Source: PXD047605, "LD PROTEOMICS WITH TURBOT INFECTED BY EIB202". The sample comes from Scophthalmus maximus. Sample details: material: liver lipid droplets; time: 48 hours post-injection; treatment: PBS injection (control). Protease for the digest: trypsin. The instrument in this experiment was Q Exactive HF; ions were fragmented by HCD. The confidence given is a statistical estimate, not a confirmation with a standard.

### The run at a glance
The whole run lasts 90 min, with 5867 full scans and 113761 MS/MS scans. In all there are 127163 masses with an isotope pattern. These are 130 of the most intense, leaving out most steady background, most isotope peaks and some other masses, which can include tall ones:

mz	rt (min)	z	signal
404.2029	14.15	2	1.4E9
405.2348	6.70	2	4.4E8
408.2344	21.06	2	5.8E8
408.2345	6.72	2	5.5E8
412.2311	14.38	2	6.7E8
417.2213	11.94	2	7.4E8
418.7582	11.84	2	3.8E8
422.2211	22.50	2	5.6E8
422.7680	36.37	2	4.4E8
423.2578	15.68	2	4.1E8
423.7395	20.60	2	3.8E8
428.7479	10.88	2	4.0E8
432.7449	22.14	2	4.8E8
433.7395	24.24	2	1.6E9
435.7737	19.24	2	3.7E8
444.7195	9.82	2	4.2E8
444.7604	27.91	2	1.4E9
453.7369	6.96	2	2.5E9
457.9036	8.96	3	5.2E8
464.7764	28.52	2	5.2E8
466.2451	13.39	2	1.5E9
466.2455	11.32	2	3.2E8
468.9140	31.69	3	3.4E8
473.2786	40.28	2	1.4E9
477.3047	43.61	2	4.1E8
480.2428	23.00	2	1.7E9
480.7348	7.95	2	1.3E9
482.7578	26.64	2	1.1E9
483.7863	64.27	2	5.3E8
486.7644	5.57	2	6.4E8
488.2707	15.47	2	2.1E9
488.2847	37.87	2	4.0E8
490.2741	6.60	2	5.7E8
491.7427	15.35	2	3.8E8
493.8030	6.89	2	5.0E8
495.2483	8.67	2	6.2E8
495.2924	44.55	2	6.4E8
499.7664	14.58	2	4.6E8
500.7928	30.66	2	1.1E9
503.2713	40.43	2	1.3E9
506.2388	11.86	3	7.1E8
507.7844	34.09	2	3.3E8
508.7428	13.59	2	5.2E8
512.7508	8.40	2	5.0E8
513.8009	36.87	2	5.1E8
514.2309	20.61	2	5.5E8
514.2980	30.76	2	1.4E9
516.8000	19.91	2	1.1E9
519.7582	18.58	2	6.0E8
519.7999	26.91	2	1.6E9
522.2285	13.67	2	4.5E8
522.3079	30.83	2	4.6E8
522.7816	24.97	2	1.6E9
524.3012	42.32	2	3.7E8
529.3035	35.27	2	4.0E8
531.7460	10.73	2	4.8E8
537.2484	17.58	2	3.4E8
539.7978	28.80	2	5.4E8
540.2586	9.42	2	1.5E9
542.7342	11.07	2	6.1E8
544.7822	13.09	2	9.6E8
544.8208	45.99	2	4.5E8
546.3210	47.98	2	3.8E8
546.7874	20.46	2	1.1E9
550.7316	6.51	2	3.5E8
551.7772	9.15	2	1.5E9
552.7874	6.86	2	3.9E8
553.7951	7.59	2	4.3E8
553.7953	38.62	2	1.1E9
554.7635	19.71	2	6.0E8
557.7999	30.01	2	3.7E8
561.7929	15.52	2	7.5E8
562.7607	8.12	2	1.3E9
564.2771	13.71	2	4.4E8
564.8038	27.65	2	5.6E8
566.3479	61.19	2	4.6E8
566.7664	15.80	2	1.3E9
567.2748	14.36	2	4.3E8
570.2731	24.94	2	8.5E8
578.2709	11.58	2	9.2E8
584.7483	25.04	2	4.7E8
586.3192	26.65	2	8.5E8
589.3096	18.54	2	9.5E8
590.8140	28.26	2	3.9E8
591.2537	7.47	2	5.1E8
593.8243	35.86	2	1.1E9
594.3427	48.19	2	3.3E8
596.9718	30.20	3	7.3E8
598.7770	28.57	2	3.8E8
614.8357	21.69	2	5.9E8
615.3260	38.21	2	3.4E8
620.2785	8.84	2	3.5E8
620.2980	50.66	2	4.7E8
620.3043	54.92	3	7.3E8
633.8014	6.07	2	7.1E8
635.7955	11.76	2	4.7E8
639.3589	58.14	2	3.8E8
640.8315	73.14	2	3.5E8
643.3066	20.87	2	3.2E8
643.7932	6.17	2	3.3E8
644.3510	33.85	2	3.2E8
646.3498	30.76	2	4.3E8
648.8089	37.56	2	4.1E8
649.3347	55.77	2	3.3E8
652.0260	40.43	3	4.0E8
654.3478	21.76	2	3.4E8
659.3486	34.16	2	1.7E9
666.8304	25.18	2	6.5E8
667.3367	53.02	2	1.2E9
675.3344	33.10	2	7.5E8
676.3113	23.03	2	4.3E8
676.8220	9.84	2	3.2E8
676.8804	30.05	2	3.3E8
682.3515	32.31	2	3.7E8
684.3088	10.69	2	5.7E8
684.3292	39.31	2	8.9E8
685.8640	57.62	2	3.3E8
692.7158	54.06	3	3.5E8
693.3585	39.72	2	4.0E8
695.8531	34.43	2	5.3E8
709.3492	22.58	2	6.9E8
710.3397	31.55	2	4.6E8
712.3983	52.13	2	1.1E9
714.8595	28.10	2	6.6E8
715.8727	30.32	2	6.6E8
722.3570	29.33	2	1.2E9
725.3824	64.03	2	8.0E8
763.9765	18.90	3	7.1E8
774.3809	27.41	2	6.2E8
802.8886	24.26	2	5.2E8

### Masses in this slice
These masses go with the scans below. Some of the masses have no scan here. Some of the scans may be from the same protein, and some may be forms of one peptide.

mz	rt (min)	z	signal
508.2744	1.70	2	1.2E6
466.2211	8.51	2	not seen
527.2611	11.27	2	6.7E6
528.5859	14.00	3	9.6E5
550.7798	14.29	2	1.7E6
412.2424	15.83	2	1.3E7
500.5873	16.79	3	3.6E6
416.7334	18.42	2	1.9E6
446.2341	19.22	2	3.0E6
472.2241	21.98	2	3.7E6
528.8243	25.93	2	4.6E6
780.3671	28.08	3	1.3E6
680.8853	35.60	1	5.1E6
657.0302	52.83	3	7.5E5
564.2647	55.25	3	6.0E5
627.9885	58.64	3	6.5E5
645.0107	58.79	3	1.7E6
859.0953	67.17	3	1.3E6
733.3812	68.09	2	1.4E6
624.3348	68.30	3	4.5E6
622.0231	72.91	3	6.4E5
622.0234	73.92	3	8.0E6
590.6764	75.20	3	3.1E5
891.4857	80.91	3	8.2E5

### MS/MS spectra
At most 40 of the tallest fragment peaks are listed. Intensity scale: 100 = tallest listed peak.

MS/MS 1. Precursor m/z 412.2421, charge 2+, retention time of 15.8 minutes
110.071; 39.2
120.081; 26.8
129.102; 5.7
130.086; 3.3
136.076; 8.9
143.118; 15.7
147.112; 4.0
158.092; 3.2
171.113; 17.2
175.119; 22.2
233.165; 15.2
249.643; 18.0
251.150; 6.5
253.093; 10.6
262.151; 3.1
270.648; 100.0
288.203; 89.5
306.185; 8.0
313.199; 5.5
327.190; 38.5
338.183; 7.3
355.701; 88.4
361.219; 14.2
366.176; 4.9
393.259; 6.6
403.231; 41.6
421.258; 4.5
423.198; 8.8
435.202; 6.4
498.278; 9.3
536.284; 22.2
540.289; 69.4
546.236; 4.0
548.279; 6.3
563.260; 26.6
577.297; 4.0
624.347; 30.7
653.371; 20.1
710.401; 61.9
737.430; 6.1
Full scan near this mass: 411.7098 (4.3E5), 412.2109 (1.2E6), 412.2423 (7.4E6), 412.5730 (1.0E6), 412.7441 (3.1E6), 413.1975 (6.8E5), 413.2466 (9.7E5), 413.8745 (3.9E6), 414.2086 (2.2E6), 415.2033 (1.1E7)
Match: IGLHDLR
Assignment confidence: more likely than not
Next best: LGLHDLR - less likely
I/L variants: identical fragment masses.
From: Canalicular multispecific organic anion transporter 1 (abcc2, A0A8D2ZQ10)
Fragment ions for the leading candidate: 175.12 -> y1 | 288.20 -> y2 | 403.23 -> y3 | 540.29 -> y4 | 270.65 -> y4(2+) | 653.37 -> y5 | 327.19 -> y5(2+) | 710.40 -> y6 | 355.70 -> y6(2+) | 171.11 -> b2 | 421.26 -> b4 | 536.28 -> b5 | 158.09 -> y1-17 | 143.12 -> a2 | 393.26 -> a4 | 251.15 -> int(LH) | 253.09 -> int(HD) | 366.18 -> int(LHD) | 423.20 -> int(GLHD) | 110.07 -> immonium H

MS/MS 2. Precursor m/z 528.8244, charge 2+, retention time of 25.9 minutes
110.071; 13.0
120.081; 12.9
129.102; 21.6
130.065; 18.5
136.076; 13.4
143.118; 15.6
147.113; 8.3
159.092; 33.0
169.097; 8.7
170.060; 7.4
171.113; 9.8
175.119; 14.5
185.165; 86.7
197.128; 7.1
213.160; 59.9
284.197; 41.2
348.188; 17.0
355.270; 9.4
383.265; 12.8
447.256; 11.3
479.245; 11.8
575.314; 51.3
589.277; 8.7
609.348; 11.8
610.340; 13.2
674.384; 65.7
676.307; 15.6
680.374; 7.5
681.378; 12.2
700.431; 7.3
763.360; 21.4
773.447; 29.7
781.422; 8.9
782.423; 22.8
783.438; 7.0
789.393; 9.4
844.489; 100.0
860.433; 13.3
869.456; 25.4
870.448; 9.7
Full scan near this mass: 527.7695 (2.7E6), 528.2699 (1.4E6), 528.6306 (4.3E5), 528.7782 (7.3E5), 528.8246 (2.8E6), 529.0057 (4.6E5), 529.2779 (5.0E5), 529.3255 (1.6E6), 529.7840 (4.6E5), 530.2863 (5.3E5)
Match: LVAVVGAVGSGK
Assignment confidence: almost certain
From: Canalicular multispecific organic anion transporter 1 (abcc2, A0A8D2ZQ10)
Fragment ions: 147.11 -> y1 | 348.19 -> y4 | 447.26 -> y5 | 575.31 -> y7 | 674.38 -> y8 | 773.45 -> y9 | 844.49 -> y10 | 213.16 -> b2 | 284.20 -> b3 | 383.27 -> b4 | 129.10 -> y1-18 | 185.17 -> a2 | 355.27 -> a4 | 143.12 -> int(VA-28) | 171.11 -> int(VA)

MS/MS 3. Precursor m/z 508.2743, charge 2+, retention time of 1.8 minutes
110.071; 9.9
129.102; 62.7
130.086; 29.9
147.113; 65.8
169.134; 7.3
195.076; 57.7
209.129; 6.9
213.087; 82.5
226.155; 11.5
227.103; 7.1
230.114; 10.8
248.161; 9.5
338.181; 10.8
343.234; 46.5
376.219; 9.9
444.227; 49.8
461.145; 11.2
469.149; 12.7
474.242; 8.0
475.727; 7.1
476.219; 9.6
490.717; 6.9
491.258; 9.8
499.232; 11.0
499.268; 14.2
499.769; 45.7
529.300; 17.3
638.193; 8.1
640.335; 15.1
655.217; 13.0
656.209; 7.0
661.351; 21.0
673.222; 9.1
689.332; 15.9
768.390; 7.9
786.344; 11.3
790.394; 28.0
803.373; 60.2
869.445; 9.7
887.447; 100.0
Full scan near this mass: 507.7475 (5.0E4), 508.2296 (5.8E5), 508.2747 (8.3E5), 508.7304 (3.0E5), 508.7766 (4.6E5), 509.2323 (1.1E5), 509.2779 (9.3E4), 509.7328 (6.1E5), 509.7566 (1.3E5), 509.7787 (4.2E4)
Match: KPEAVDQTK
Assignment confidence: almost certain
From: Canalicular multispecific organic anion transporter 1 (abcc2, A0A8D2ZQ10)
Fragment ions: 147.11 -> y1 | 248.16 -> y2 | 376.22 -> y3 | 661.35 -> y6 | 790.39 -> y7 | 887.45 -> y8 | 444.23 -> y8(2+) | 226.16 -> b2 | 640.34 -> b6 | 768.39 -> b7 | 869.45 -> b8 | 129.10 -> y1-18 | 130.09 -> y1-17 | 209.13 -> b2-17 | 499.27 -> precursor-18(2+) | 227.10 -> int(PE) | 230.11 -> int(QT)

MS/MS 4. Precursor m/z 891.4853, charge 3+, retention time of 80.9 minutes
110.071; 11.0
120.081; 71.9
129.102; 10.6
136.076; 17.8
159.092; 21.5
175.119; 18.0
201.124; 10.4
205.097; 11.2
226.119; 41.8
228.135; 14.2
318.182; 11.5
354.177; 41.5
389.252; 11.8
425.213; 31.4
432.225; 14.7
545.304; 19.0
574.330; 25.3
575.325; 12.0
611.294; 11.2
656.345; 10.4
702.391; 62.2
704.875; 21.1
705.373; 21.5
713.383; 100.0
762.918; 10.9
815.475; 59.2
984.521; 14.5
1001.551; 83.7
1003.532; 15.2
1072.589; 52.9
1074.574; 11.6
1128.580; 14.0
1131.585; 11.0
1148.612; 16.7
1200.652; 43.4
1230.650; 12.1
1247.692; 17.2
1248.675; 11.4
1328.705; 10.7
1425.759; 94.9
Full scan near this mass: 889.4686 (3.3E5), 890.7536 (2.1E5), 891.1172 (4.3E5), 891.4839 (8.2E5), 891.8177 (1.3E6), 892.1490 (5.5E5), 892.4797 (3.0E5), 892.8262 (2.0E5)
Match: GFINIQGSLAFVPQQAWIQNATLR
Assignment confidence: almost certain
From: Canalicular multispecific organic anion transporter 1 (abcc2, A0A8D2ZQ10)
Fragment ions: 175.12 -> y1 | 389.25 -> y3 | 574.33 -> y5 | 702.39 -> y6 | 815.48 -> y7 | 1072.59 -> y9 | 1200.65 -> y10 | 1328.71 -> y11 | 1425.76 -> y12 | 713.38 -> y12(2+) | 762.92 -> y13(2+) | 205.10 -> b2 | 318.18 -> b3 | 432.23 -> b4 | 545.30 -> b5 | 1001.55 -> b10 | 1148.61 -> b11 | 1247.69 -> b12 | 704.88 -> y12-17(2+) | 656.35 -> b6-17 | 984.52 -> b10-17 | 1131.59 -> b11-17 | 1230.65 -> b12-17 | 201.12 -> int(SL) | 226.12 -> int(PQ) | 228.14 -> int(IN) | 354.18 -> int(PQQ) | 425.21 -> int(PQQA) | 611.29 -> int(PQQAW) | 120.08 -> immonium F | 159.09 -> immonium W | 705.37 -> y12-17(2+) iso1

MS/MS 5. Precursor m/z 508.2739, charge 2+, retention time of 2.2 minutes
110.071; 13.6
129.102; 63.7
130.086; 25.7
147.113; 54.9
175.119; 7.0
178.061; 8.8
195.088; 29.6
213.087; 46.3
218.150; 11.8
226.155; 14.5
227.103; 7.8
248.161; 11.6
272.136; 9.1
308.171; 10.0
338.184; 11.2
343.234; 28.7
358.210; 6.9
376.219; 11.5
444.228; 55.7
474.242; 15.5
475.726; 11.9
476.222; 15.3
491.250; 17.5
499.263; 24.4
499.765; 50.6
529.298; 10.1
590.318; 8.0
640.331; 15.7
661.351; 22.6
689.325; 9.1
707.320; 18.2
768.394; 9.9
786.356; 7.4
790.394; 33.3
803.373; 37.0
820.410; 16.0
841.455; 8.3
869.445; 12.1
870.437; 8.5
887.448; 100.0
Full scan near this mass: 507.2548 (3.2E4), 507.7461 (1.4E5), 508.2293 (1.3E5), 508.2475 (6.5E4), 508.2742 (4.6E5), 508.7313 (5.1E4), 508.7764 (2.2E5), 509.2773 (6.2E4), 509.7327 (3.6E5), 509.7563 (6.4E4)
The same precursor as scan 3 and at about the same time. Shared peaks include that scan's b8, y1, y2, y3, y6, y7, y8 and y8(2+).
Match: KPEAVDQTK
Assignment confidence: almost certain
From: Canalicular multispecific organic anion transporter 1 (abcc2, A0A8D2ZQ10)
Fragment ions: 147.11 -> y1 | 248.16 -> y2 | 376.22 -> y3 | 491.25 -> y4 | 590.32 -> y5 | 661.35 -> y6 | 790.39 -> y7 | 887.45 -> y8 | 444.23 -> y8(2+) | 226.16 -> b2 | 640.33 -> b6 | 768.39 -> b7 | 869.45 -> b8 | 129.10 -> y1-18 | 130.09 -> y1-17 | 358.21 -> y3-18 | 499.77 -> precursor-17(2+) | 227.10 -> int(PE)

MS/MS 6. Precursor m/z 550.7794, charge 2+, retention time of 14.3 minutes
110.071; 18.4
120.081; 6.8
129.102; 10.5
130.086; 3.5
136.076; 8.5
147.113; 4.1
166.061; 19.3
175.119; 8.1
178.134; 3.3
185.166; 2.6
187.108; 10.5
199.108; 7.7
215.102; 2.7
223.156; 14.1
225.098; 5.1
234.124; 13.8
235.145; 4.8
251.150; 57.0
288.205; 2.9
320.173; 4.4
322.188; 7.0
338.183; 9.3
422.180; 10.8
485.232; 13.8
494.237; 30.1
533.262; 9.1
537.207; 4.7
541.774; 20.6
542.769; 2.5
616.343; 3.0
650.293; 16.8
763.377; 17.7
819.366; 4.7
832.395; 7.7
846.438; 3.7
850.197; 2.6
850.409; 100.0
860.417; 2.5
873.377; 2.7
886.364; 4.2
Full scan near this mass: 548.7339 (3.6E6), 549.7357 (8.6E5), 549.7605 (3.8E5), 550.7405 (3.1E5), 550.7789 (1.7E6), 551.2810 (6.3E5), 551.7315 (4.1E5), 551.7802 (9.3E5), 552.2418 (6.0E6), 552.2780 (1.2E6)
Match: LHSILDC(cam)SR
Assignment confidence: almost certain
From: Canalicular multispecific organic anion transporter 1 (abcc2, A0A8D2ZQ10)
Fragment ions: 175.12 -> y1 | 422.18 -> y3 | 537.21 -> y4 | 650.29 -> y5 | 763.38 -> y6 | 850.41 -> y7 | 494.24 -> y8(2+) | 251.15 -> b2 | 338.18 -> b3 | 832.40 -> y7-18 | 485.23 -> y8-18(2+) | 320.17 -> b3-18 | 223.16 -> a2 | 541.77 -> precursor-18(2+) | 225.10 -> int(HS) | 110.07 -> immonium H

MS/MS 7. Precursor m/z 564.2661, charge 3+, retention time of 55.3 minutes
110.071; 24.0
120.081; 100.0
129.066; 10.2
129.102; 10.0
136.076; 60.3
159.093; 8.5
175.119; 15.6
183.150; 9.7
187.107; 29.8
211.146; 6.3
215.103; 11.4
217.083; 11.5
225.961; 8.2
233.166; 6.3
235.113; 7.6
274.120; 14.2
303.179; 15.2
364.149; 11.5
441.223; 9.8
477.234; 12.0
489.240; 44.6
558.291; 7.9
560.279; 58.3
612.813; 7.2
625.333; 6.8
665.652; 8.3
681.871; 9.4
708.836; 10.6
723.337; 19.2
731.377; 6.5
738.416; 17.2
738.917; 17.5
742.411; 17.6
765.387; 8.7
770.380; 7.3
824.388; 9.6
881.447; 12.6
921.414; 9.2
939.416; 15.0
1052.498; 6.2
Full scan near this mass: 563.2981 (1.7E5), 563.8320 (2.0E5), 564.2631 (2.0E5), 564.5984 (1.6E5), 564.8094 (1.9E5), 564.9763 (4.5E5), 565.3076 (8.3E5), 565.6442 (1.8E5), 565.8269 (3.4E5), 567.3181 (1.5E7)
Match: GAFSEFLDTYAGEQR
Assignment confidence: highly likely
From: Canalicular multispecific organic anion transporter 1 (abcc2, A0A8D2ZQ10)
Fragment ions: 175.12 -> y1 | 303.18 -> y2 | 489.24 -> y4 | 560.28 -> y5 | 723.34 -> y6 | 824.39 -> y7 | 939.42 -> y8 | 1052.50 -> y9 | 129.07 -> b2 | 921.41 -> y8-18 | 217.08 -> int(SE) | 364.15 -> int(FSE) | 477.23 -> int(SEFL) | 120.08 -> immonium F | 136.08 -> immonium Y

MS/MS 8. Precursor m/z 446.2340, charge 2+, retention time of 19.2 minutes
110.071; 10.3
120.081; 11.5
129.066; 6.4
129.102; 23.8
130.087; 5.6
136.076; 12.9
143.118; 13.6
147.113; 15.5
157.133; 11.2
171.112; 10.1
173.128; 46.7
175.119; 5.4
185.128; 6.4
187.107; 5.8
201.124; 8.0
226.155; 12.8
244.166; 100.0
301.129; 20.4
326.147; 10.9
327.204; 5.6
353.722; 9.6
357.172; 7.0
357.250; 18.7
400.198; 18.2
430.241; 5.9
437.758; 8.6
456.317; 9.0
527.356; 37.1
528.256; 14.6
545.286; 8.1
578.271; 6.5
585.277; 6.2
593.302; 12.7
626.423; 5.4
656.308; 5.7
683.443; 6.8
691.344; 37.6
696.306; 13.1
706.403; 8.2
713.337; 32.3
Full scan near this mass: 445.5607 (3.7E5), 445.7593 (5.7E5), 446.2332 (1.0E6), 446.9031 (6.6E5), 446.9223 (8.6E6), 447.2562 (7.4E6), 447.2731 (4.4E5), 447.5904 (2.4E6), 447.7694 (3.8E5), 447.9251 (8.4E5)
Match: SLGIENMK
Assignment confidence: more likely than not
Next best: SLGATEWK - less likely
The evidence is split between these peptides.
From: Canalicular multispecific organic anion transporter 1 (abcc2, A0A8D2ZQ10), if the peptide is right
Fragment ions for the leading candidate: 147.11 -> y1 | 691.34 -> y6 | 201.12 -> b2 | 129.10 -> y1-18 | 130.09 -> y1-17 | 173.13 -> a2

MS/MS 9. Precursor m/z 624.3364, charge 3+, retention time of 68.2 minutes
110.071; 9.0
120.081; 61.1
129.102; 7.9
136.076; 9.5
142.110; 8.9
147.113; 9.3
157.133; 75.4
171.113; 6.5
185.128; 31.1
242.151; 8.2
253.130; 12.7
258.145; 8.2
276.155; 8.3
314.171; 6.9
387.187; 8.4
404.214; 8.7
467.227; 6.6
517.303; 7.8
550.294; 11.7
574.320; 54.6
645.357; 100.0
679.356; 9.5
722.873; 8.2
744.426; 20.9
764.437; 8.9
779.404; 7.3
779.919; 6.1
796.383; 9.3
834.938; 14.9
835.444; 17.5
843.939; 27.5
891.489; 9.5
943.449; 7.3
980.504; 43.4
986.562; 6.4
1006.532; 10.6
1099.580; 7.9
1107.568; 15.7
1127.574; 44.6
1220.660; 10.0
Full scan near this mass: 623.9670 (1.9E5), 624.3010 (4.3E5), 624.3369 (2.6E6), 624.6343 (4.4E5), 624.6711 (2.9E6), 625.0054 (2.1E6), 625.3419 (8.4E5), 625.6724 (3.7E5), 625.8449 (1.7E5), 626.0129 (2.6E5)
Match: ALELSHLTDFVAGLQEK
Assignment confidence: almost certain
From: Canalicular multispecific organic anion transporter 1 (abcc2, A0A8D2ZQ10)
Fragment ions: 147.11 -> y1 | 276.16 -> y2 | 404.21 -> y3 | 517.30 -> y4 | 574.32 -> y5 | 645.36 -> y6 | 744.43 -> y7 | 891.49 -> y8 | 1107.57 -> y10 | 1220.66 -> y11 | 679.36 -> y12(2+) | 722.87 -> y13(2+) | 843.94 -> y15(2+) | 185.13 -> b2 | 314.17 -> b3 | 764.44 -> b7 | 980.50 -> b9 | 1127.57 -> b10 | 129.10 -> y1-18 | 258.15 -> y2-18 | 387.19 -> y3-17 | 834.94 -> y15-18(2+) | 157.13 -> a2 | 1099.58 -> a10 | 171.11 -> int(VA) | 242.15 -> int(LQ) | 467.23 -> int(ELSH) | 110.07 -> immonium H | 120.08 -> immonium F | 835.44 -> y15-18(2+) iso1

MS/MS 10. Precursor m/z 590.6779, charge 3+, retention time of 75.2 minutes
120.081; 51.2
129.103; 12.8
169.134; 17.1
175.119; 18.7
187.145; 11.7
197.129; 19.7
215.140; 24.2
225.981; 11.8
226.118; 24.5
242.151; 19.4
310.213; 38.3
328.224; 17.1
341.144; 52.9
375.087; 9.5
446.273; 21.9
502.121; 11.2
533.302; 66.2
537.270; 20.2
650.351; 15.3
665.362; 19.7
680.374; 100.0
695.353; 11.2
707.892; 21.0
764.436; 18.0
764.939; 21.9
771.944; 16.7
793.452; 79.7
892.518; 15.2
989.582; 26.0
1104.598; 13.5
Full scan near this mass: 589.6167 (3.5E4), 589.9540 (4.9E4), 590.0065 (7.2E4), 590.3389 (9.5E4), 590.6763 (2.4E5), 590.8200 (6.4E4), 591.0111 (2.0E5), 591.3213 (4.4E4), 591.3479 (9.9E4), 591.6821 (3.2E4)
Match: LTIIPQDPVLFSGTLR
Assignment confidence: almost certain
From: Canalicular multispecific organic anion transporter 1 (abcc2, A0A8D2ZQ10)
Fragment ions: 175.12 -> y1 | 446.27 -> y4 | 533.30 -> y5 | 680.37 -> y6 | 793.45 -> y7 | 892.52 -> y8 | 989.58 -> y9 | 1104.60 -> y10 | 665.36 -> y12(2+) | 215.14 -> b2 | 328.22 -> b3 | 197.13 -> b2-18 | 310.21 -> b3-18 | 187.15 -> a2 | 226.12 -> int(PQ) | 341.14 -> int(PQD) | 537.27 -> int(PQDPV) | 650.35 -> int(PQDPVL) | 120.08 -> immonium F

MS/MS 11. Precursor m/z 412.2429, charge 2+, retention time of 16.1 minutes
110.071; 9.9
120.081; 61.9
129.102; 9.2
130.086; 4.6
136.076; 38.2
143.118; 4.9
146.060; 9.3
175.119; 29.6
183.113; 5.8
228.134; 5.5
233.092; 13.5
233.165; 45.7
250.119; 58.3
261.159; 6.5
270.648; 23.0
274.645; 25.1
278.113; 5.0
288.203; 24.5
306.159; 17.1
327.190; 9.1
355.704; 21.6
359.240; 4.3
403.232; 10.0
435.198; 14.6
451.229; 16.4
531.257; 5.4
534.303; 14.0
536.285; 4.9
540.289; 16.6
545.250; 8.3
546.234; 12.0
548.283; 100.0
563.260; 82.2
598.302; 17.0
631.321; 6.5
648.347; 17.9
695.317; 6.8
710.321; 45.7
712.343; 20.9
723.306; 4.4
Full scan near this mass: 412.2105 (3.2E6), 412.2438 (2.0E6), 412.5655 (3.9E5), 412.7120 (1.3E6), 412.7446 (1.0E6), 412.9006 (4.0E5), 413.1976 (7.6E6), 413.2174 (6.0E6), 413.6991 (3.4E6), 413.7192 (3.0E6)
Match: IGLHDLR
Assignment confidence: more likely than not
Next best: LGLHDLR - less likely
I/L variants: identical fragment masses.
From: Canalicular multispecific organic anion transporter 1 (abcc2, A0A8D2ZQ10)
Fragment ions for the leading candidate: 175.12 -> y1 | 288.20 -> y2 | 403.23 -> y3 | 540.29 -> y4 | 270.65 -> y4(2+) | 327.19 -> y5(2+) | 355.70 -> y6(2+) | 536.29 -> b5 | 143.12 -> a2 | 110.07 -> immonium H

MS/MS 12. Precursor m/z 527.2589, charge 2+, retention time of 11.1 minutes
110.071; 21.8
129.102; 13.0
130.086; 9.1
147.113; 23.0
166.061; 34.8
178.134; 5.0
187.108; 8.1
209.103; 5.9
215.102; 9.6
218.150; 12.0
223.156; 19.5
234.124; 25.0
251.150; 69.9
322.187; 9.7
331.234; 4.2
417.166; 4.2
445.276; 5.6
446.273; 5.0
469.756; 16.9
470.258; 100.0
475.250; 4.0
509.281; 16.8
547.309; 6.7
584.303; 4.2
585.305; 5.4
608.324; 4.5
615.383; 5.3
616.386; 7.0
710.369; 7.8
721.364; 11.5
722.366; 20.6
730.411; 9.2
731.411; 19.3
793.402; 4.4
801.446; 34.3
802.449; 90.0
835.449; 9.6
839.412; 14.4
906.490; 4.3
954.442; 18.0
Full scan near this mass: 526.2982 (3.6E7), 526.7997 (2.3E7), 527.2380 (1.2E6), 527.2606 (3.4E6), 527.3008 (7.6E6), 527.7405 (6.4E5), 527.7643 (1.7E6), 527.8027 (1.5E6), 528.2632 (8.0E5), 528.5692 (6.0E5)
Match: VDEYTGIEK
Assignment confidence: highly likely
From: Canalicular multispecific organic anion transporter 1 (abcc2, A0A8D2ZQ10)
Fragment ions: 147.11 -> y1 | 547.31 -> y5 | 710.37 -> y6 | 839.41 -> y7 | 954.44 -> y8 | 215.10 -> b2 | 129.10 -> y1-18 | 130.09 -> y1-17 | 187.11 -> a2
Likely co-fragmented peptide: LHADAVNLAK/2 at m/z 526.30, with 218.15 -> y2 | 251.15 -> b2 | 322.19 -> b3 | 331.23 -> y3 | 445.28 -> y4 | 615.38 -> y6 | 721.36 -> b7 | 730.41 -> y7 | 801.45 -> y8

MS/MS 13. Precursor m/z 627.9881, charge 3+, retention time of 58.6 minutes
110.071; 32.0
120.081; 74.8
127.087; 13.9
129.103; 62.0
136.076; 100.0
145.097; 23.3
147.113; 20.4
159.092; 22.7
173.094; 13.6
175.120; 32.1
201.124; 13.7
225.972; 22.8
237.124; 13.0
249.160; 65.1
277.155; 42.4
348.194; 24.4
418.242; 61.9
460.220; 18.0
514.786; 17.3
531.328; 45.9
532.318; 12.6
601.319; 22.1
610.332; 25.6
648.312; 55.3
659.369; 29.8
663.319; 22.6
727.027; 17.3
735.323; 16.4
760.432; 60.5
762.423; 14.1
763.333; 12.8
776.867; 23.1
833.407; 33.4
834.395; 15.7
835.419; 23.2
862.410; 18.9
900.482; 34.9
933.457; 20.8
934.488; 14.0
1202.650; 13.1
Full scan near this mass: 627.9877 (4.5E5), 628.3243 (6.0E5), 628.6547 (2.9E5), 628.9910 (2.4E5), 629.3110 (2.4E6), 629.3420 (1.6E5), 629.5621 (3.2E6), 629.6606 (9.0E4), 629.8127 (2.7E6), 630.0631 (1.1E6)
Match: LYAWEPSFQTQIGSVR
Assignment confidence: highly likely
From: Canalicular multispecific organic anion transporter 1 (abcc2, A0A8D2ZQ10)
Fragment ions: 175.12 -> y1 | 418.24 -> y4 | 531.33 -> y5 | 760.43 -> y7 | 610.33 -> y11(2+) | 277.16 -> b2 | 348.19 -> b3 | 663.32 -> b5 | 601.32 -> y11-18(2+) | 249.16 -> a2 | 460.22 -> int(PSFQ) | 120.08 -> immonium F | 136.08 -> immonium Y | 159.09 -> immonium W

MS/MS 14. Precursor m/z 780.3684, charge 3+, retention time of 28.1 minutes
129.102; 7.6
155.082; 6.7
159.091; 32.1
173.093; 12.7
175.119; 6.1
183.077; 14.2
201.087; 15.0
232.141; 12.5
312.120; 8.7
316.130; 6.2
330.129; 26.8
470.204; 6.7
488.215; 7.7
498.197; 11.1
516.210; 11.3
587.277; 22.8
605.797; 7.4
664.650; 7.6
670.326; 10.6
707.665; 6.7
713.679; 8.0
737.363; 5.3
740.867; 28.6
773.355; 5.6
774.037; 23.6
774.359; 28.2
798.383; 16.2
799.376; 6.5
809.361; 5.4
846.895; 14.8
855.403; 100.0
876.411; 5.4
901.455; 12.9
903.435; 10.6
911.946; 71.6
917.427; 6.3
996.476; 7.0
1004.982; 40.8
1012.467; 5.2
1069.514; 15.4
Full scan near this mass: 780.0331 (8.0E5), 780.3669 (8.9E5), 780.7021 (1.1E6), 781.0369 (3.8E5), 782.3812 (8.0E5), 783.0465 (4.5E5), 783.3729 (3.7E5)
Match: EAEWINDNRPPDKWPEEGR via the M+1 peak
Assignment confidence: almost certain
From: Canalicular multispecific organic anion transporter 1 (abcc2, A0A8D2ZQ10)
Fragment ions: 175.12 -> y1 | 232.14 -> y2 | 587.28 -> y5 | 773.36 -> y6 | 901.46 -> y7 | 605.80 -> y10(2+) | 740.87 -> y12(2+) | 798.38 -> y13(2+) | 855.40 -> y14(2+) | 911.95 -> y15(2+) | 1004.98 -> y16(2+) | 670.33 -> y16(3+) | 1069.51 -> y17(2+) | 201.09 -> b2 | 330.13 -> b3 | 516.21 -> b4 | 876.41 -> b14(2+) | 846.90 -> y14-17(2+) | 903.44 -> y15-17(2+) | 996.48 -> y16-17(2+) | 183.08 -> b2-18 | 312.12 -> b3-18 | 498.20 -> b4-18 | 173.09 -> a2 | 488.22 -> a4 | 774.04 -> precursor-18(3+) | 774.36 -> precursor-17(3+) | 316.13 -> int(EW) | 159.09 -> immonium W

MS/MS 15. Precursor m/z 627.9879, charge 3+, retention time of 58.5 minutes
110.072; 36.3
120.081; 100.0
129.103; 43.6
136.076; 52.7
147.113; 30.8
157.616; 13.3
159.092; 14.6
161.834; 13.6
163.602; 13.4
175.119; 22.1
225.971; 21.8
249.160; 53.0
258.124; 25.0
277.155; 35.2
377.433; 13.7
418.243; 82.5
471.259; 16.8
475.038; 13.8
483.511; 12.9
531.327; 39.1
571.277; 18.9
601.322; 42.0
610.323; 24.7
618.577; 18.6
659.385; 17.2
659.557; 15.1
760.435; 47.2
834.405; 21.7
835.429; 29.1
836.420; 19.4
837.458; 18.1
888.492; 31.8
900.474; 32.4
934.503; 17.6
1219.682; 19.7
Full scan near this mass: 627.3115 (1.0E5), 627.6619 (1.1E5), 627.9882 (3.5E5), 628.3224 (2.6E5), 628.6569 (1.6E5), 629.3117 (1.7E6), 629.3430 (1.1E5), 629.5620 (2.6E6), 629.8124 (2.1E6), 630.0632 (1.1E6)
Same precursor as scan 13 and at about the same time. The peaks in common include that scan's b2, y1, y4, y5, y7 and y11(2+).
Match: LYAWEPSFQTQIGSVR
Assignment confidence: almost certain
From: Canalicular multispecific organic anion transporter 1 (abcc2, A0A8D2ZQ10)
Fragment ions: 175.12 -> y1 | 418.24 -> y4 | 531.33 -> y5 | 659.39 -> y6 | 760.44 -> y7 | 888.49 -> y8 | 610.32 -> y11(2+) | 277.16 -> b2 | 601.32 -> y11-18(2+) | 249.16 -> a2 | 258.12 -> int(AW) | 471.26 -> int(QTQI) | 120.08 -> immonium F | 136.08 -> immonium Y | 159.09 -> immonium W

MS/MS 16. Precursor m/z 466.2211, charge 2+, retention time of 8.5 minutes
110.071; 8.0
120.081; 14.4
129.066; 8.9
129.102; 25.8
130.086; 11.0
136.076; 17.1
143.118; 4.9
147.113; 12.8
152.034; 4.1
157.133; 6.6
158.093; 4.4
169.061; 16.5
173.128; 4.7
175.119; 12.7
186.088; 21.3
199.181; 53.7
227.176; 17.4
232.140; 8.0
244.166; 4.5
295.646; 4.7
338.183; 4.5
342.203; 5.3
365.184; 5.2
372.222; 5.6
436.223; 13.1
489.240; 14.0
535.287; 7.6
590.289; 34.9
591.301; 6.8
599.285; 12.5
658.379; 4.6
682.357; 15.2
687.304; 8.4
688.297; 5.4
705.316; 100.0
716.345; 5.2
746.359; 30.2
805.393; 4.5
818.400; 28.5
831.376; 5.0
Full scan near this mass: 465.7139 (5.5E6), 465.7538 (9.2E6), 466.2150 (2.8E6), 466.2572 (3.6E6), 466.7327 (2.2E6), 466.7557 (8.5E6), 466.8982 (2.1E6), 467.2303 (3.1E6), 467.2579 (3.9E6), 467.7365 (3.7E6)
Match: GQFYAM(ox)AK
Assignment confidence: almost certain
From: Canalicular multispecific organic anion transporter 1 (abcc2, A0A8D2ZQ10)
Fragment ions: 147.11 -> y1 | 365.18 -> y3 | 436.22 -> y4 | 599.29 -> y5 | 746.36 -> y6 | 186.09 -> b2 | 129.10 -> y1-18 | 130.09 -> y1-17 | 372.22 -> y4-64 | 535.29 -> y5-64 | 682.36 -> y6-64 | 169.06 -> b2-17 | 158.09 -> a2 | 120.08 -> immonium F | 136.08 -> immonium Y

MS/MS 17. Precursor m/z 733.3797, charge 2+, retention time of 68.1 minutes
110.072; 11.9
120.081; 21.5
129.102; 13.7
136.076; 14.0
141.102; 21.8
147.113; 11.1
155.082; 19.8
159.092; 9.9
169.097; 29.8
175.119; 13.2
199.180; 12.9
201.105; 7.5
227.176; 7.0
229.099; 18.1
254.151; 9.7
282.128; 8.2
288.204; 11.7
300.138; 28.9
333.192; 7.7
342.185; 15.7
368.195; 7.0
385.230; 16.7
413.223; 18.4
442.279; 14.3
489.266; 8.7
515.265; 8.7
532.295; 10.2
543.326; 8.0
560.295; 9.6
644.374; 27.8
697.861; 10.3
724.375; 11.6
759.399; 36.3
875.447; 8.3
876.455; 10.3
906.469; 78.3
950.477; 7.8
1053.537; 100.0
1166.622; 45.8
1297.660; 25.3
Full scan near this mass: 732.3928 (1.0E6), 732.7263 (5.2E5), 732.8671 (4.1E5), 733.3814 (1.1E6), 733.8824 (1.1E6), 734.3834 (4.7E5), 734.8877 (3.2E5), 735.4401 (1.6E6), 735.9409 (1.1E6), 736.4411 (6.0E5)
Match: APMLFFDTTPIGR
Assignment confidence: almost certain
From: Canalicular multispecific organic anion transporter 1 (abcc2, A0A8D2ZQ10)
Fragment ions: 175.12 -> y1 | 442.28 -> y4 | 543.33 -> y5 | 644.37 -> y6 | 759.40 -> y7 | 906.47 -> y8 | 1053.54 -> y9 | 1166.62 -> y10 | 1297.66 -> y11 | 697.86 -> y12(2+) | 169.10 -> b2 | 300.14 -> b3 | 413.22 -> b4 | 560.30 -> b5 | 282.13 -> b3-18 | 141.10 -> a2 | 385.23 -> a4 | 532.30 -> a5 | 724.38 -> precursor-18(2+) | 201.11 -> int(PM-28) | 229.10 -> int(PM) | 342.19 -> int(PML) | 120.08 -> immonium F

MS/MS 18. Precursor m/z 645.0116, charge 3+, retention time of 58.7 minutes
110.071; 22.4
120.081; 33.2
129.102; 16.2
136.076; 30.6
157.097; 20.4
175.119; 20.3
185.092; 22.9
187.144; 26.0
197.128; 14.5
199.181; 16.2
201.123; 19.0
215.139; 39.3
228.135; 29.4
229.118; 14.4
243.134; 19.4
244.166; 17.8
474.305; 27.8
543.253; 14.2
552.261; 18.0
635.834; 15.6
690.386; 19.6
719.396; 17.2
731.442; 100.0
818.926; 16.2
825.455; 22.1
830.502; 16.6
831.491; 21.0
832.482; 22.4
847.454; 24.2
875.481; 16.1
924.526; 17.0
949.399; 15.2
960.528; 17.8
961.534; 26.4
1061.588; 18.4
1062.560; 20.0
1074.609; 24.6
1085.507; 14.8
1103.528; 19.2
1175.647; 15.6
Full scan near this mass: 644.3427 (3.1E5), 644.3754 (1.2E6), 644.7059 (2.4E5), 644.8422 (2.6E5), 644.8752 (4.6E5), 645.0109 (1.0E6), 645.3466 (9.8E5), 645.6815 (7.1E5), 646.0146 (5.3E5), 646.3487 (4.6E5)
Match: SPIFSHFGETVSGLSVIR
Assignment confidence: highly likely
From: Canalicular multispecific organic anion transporter 1 (abcc2, A0A8D2ZQ10)
Fragment ions: 175.12 -> y1 | 474.31 -> y4 | 731.44 -> y7 | 830.50 -> y8 | 185.09 -> b2 | 1103.53 -> b10 | 552.26 -> b10(2+) | 1085.51 -> b10-18 | 543.25 -> b10-18(2+) | 157.10 -> a2 | 110.07 -> immonium H | 120.08 -> immonium F

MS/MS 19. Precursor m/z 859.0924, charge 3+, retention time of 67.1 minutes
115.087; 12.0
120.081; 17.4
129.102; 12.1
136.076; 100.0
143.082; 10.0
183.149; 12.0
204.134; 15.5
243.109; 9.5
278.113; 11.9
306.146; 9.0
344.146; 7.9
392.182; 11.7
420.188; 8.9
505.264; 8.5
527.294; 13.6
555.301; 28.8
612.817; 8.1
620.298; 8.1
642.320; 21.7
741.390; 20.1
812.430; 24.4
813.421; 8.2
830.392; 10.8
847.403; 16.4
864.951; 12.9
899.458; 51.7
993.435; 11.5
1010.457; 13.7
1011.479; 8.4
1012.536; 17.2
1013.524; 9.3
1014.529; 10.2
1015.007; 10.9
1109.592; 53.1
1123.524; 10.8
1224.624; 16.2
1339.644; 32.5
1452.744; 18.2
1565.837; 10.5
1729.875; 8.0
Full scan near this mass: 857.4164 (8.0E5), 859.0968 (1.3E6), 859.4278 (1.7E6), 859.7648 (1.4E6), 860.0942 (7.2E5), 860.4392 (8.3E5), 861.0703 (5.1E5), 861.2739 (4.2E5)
Match: AAYNQADIYLLDDPLSAVDSHVGK
Assignment confidence: almost certain
From: Canalicular multispecific organic anion transporter 1 (abcc2, A0A8D2ZQ10)
Fragment ions: 204.13 -> y2 | 527.29 -> y5 | 642.32 -> y6 | 741.39 -> y7 | 812.43 -> y8 | 899.46 -> y9 | 1012.54 -> y10 | 1109.59 -> y11 | 555.30 -> y11(2+) | 1224.62 -> y12 | 612.82 -> y12(2+) | 1339.64 -> y13 | 1452.74 -> y14 | 1565.84 -> y15 | 864.95 -> y16(2+) | 1014.53 -> y19(2+) | 143.08 -> b2 | 306.15 -> b3 | 420.19 -> b4 | 847.40 -> b8 | 1010.46 -> b9 | 1123.52 -> b10 | 129.10 -> y1-18 | 993.44 -> b9-17 | 115.09 -> a2 | 243.11 -> int(NQ) | 278.11 -> int(YN) | 344.15 -> int(LDD) | 392.18 -> int(DIY) | 505.26 -> int(DIYL) | 136.08 -> immonium Y

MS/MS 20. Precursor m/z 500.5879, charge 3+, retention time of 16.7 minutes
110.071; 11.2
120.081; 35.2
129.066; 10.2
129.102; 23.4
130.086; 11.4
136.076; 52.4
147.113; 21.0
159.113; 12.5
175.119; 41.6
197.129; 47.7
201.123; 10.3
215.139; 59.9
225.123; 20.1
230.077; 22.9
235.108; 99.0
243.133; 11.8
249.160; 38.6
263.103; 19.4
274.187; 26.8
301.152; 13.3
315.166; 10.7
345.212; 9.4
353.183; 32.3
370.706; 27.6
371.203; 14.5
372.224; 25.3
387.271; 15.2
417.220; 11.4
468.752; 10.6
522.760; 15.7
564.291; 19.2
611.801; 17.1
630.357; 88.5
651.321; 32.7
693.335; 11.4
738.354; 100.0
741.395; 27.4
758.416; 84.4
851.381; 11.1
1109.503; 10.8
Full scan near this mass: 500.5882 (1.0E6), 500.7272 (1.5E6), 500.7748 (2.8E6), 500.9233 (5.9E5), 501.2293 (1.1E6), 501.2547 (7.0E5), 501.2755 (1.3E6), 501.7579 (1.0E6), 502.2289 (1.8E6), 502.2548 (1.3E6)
Match: LYIDSYEKDPQK via the M+1 peak
Assignment confidence: highly likely
Fragment ions: 147.11 -> y1 | 372.22 -> y3 | 1109.50 -> y9 | 611.80 -> y10(2+) | 693.34 -> y11(2+) | 129.10 -> y1-18 | 130.09 -> y1-17 | 249.16 -> a2 | 136.08 -> immonium Y
Likely co-fragmented peptide: DFSSFQNR/2 at m/z 500.73, with 175.12 -> y1 | 263.10 -> b2 | 417.22 -> y3 | 564.29 -> y4 | 651.32 -> y5 | 738.35 -> y6

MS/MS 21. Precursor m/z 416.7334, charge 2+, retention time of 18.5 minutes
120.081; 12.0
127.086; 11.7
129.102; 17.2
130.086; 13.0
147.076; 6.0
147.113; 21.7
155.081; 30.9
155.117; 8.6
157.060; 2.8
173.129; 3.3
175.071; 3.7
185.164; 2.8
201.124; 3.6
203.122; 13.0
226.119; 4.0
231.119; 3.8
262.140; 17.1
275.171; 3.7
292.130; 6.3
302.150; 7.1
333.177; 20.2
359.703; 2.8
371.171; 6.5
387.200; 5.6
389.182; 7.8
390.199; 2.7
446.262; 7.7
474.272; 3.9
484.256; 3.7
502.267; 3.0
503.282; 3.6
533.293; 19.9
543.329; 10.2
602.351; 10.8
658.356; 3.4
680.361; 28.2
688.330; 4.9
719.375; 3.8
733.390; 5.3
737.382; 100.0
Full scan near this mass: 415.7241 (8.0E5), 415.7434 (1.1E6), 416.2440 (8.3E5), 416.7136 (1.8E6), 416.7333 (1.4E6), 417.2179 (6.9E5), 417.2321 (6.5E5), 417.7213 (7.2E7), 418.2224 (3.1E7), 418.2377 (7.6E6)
Match: VMVLDAGK
Assignment confidence: almost certain
From: Canalicular multispecific organic anion transporter 1 (abcc2, A0A8D2ZQ10)
Fragment ions: 147.11 -> y1 | 275.17 -> y3 | 390.20 -> y4 | 503.28 -> y5 | 602.35 -> y6 | 733.39 -> y7 | 231.12 -> b2 | 129.10 -> y1-18 | 130.09 -> y1-17 | 203.12 -> a2

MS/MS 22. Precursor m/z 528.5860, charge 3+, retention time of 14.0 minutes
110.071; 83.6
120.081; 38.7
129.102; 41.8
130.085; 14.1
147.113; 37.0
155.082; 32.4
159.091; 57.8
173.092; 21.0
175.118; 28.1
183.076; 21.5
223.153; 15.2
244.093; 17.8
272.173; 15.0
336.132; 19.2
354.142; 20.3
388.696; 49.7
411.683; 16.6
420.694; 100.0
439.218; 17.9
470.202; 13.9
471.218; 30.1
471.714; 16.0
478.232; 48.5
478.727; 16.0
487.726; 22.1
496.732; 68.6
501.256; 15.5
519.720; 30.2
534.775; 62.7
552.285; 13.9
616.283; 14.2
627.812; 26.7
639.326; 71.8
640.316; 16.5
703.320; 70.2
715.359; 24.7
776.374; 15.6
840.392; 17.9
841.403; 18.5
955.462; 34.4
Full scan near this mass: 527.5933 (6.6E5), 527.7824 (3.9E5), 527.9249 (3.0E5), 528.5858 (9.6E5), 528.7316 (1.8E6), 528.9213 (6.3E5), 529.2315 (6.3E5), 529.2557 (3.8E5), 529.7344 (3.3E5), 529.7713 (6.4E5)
Match: EAEWINDNRPPDK
Assignment confidence: highly likely
From: Canalicular multispecific organic anion transporter 1 (abcc2, A0A8D2ZQ10)
Fragment ions: 147.11 -> y1 | 841.40 -> y7 | 955.46 -> y8 | 478.23 -> y8(2+) | 534.78 -> y9(2+) | 627.81 -> y10(2+) | 129.10 -> y1-18 | 130.09 -> y1-17 | 439.22 -> y4-17 | 183.08 -> b2-18 | 173.09 -> a2 | 159.09 -> immonium W

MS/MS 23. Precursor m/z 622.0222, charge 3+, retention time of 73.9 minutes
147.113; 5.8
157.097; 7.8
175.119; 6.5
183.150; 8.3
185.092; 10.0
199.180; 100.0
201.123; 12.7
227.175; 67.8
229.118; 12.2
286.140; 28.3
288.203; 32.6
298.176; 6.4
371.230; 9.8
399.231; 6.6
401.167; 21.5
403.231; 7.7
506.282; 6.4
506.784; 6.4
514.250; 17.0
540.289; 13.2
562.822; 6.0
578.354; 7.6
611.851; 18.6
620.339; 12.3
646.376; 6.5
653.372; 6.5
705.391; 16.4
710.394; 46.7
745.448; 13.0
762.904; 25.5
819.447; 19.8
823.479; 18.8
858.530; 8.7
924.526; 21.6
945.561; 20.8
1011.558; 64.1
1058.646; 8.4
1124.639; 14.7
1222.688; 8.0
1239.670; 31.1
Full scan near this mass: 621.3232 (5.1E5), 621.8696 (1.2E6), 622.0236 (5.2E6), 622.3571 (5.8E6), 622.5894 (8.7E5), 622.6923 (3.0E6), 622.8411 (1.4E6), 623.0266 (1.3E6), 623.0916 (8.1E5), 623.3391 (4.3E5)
Match: ILIDGIDISTIGLHDLR
Assignment confidence: almost certain
From: Canalicular multispecific organic anion transporter 1 (abcc2, A0A8D2ZQ10)
Fragment ions: 175.12 -> y1 | 288.20 -> y2 | 403.23 -> y3 | 540.29 -> y4 | 653.37 -> y5 | 710.39 -> y6 | 823.48 -> y7 | 924.53 -> y8 | 1011.56 -> y9 | 506.28 -> y9(2+) | 1124.64 -> y10 | 562.82 -> y10(2+) | 1239.67 -> y11 | 620.34 -> y11(2+) | 705.39 -> y13(2+) | 762.90 -> y14(2+) | 819.45 -> y15(2+) | 227.18 -> b2 | 199.18 -> a2 | 201.12 -> int(IS) | 229.12 -> int(ID) | 286.14 -> int(IDG) | 401.17 -> int(DGID) | 506.78 -> y9(2+) iso1
Likely co-fragmented peptide: SPLSIVTALVDK/2 at m/z 621.87, with 147.11 -> y1 | 185.09 -> b2 | 298.18 -> b3 | 646.38 -> y6 | 745.45 -> y7 | 858.53 -> y8 | 945.56 -> y9 | 1058.65 -> y10

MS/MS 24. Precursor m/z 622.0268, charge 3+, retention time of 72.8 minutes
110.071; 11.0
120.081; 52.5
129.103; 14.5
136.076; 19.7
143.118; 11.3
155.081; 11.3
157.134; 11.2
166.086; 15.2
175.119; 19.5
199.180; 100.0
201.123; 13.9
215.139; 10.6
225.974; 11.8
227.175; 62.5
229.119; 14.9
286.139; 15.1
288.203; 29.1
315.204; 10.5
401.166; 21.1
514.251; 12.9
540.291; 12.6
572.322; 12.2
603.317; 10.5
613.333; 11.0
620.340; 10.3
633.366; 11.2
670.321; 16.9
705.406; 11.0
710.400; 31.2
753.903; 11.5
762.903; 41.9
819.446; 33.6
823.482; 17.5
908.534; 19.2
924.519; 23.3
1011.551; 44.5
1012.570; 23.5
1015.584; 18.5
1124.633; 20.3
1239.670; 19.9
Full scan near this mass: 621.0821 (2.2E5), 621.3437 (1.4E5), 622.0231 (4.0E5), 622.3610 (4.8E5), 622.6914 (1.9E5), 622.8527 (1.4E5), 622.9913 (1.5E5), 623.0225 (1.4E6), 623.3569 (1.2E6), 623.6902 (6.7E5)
Same precursor as scan 23. The peaks in common include that scan's y7, y8, y9, y10, y11, y11(2+), y14(2+) and y15(2+).
Match: ILIDGIDISTIGLHDLR
Assignment confidence: highly likely
From: Canalicular multispecific organic anion transporter 1 (abcc2, A0A8D2ZQ10)
Fragment ions: 175.12 -> y1 | 288.20 -> y2 | 540.29 -> y4 | 710.40 -> y6 | 823.48 -> y7 | 924.52 -> y8 | 1011.55 -> y9 | 1124.63 -> y10 | 1239.67 -> y11 | 620.34 -> y11(2+) | 762.90 -> y14(2+) | 819.45 -> y15(2+) | 227.18 -> b2 | 753.90 -> y14-18(2+) | 199.18 -> a2 | 201.12 -> int(IS) | 215.14 -> int(TI) | 229.12 -> int(ID) | 286.14 -> int(IDG) | 401.17 -> int(DGID) | 110.07 -> immonium H

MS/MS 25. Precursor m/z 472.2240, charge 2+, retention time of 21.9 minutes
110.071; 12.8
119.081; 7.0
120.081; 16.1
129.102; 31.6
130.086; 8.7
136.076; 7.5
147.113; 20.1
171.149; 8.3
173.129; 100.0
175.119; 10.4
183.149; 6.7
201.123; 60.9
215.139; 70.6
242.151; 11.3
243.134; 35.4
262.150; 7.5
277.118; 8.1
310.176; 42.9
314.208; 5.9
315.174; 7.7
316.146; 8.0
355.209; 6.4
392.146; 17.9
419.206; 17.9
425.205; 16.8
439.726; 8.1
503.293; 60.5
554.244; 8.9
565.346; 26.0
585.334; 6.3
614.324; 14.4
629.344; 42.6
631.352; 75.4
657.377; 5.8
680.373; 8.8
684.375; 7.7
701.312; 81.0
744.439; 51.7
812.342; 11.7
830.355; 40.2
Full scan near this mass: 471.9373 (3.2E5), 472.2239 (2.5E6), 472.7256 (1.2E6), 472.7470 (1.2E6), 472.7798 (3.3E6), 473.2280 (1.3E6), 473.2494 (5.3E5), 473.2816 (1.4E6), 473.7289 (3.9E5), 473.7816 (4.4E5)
Match: LEFEDYK
Assignment confidence: almost certain
From: Canalicular multispecific organic anion transporter 1 (abcc2, A0A8D2ZQ10)
Fragment ions: 147.11 -> y1 | 310.18 -> y2 | 425.21 -> y3 | 554.24 -> y4 | 701.31 -> y5 | 830.36 -> y6 | 243.13 -> b2 | 129.10 -> y1-18 | 130.09 -> y1-17 | 812.34 -> y6-18 | 215.14 -> a2 | 392.15 -> int(FED) | 120.08 -> immonium F | 136.08 -> immonium Y

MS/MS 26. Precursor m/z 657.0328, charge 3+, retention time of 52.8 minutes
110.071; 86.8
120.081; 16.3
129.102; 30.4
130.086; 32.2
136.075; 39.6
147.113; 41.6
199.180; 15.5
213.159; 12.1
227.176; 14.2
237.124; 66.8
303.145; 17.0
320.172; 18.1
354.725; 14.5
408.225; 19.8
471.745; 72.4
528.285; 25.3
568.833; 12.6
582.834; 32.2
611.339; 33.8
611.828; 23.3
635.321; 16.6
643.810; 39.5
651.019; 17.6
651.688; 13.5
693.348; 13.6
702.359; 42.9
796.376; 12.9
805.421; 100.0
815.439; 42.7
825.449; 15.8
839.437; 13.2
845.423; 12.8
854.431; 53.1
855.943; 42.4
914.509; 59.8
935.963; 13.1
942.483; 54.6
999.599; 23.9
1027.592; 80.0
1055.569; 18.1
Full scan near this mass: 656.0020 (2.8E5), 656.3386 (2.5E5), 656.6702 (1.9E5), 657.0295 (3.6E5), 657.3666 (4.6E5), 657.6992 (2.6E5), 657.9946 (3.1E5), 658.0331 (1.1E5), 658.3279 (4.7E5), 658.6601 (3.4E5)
Match: YRPGLDLVLHGITC(cam)NIK
Assignment confidence: highly likely
From: Canalicular multispecific organic anion transporter 1 (abcc2, A0A8D2ZQ10)
Fragment ions: 147.11 -> y1 | 635.32 -> y5 | 805.42 -> y7 | 942.48 -> y8 | 471.75 -> y8(2+) | 1055.57 -> y9 | 528.29 -> y9(2+) | 825.45 -> y15(2+) | 320.17 -> b2 | 702.36 -> b6 | 815.44 -> b7 | 408.23 -> b7(2+) | 914.51 -> b8 | 1027.59 -> b9 | 582.83 -> b10(2+) | 611.34 -> b11(2+) | 129.10 -> y1-18 | 130.09 -> y1-17 | 303.15 -> b2-17 | 999.60 -> a9 | 651.02 -> precursor-18(3+) | 213.16 -> int(LV) | 110.07 -> immonium H | 136.08 -> immonium Y

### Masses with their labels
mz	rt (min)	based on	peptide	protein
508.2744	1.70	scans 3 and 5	KPEAVDQTK	abcc2
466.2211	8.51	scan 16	GQFYAM(ox)AK	abcc2
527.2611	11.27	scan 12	VDEYTGIEK	abcc2
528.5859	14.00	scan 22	EAEWINDNRPPDK	abcc2
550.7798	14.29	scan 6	LHSILDC(cam)SR	abcc2
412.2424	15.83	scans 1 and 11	IGLHDLR (I or L uncertain)	abcc2
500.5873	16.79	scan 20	LYIDSYEKDPQK via the M+1 peak	-
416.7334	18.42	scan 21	VMVLDAGK	abcc2
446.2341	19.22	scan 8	SLGIENMK (uncertain)	abcc2, if the peptide is right
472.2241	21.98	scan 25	LEFEDYK	abcc2
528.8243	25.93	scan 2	LVAVVGAVGSGK	abcc2
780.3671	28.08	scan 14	EAEWINDNRPPDKWPEEGR via the M+1 peak	abcc2
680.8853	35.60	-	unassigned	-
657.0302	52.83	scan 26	YRPGLDLVLHGITC(cam)NIK	abcc2
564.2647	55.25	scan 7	GAFSEFLDTYAGEQR	abcc2
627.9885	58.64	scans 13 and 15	LYAWEPSFQTQIGSVR	abcc2
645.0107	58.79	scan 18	SPIFSHFGETVSGLSVIR	abcc2
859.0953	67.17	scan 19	AAYNQADIYLLDDPLSAVDSHVGK	abcc2
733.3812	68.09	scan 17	APMLFFDTTPIGR	abcc2
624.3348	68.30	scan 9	ALELSHLTDFVAGLQEK	abcc2
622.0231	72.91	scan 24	ILIDGIDISTIGLHDLR	abcc2
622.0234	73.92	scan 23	ILIDGIDISTIGLHDLR	abcc2
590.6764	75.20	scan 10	LTIIPQDPVLFSGTLR	abcc2
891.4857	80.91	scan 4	GFINIQGSLAFVPQQAWIQNATLR	abcc2

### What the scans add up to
- Scans 1, 2, 3, 4, 5, 6, 7, 9, 10, 11, 12, 13, 14, 15, 16, 17, 18, 19, 21, 22, 23, 24, 25 and 26: 20 peptides of Canalicular multispecific organic anion transporter 1 (abcc2, A0A8D2ZQ10). These scans cover residues 541-556, 693-704, 720-743, 801-824, 880-894, 959-967, 1088-1100, 1178-1195, 1293-1327, 1330-1346, 1379-1395, 1398-1413, 1430-1446, 1516-1532 and 1547-1554 of its 1566 residues. Scan 8 may belong here too.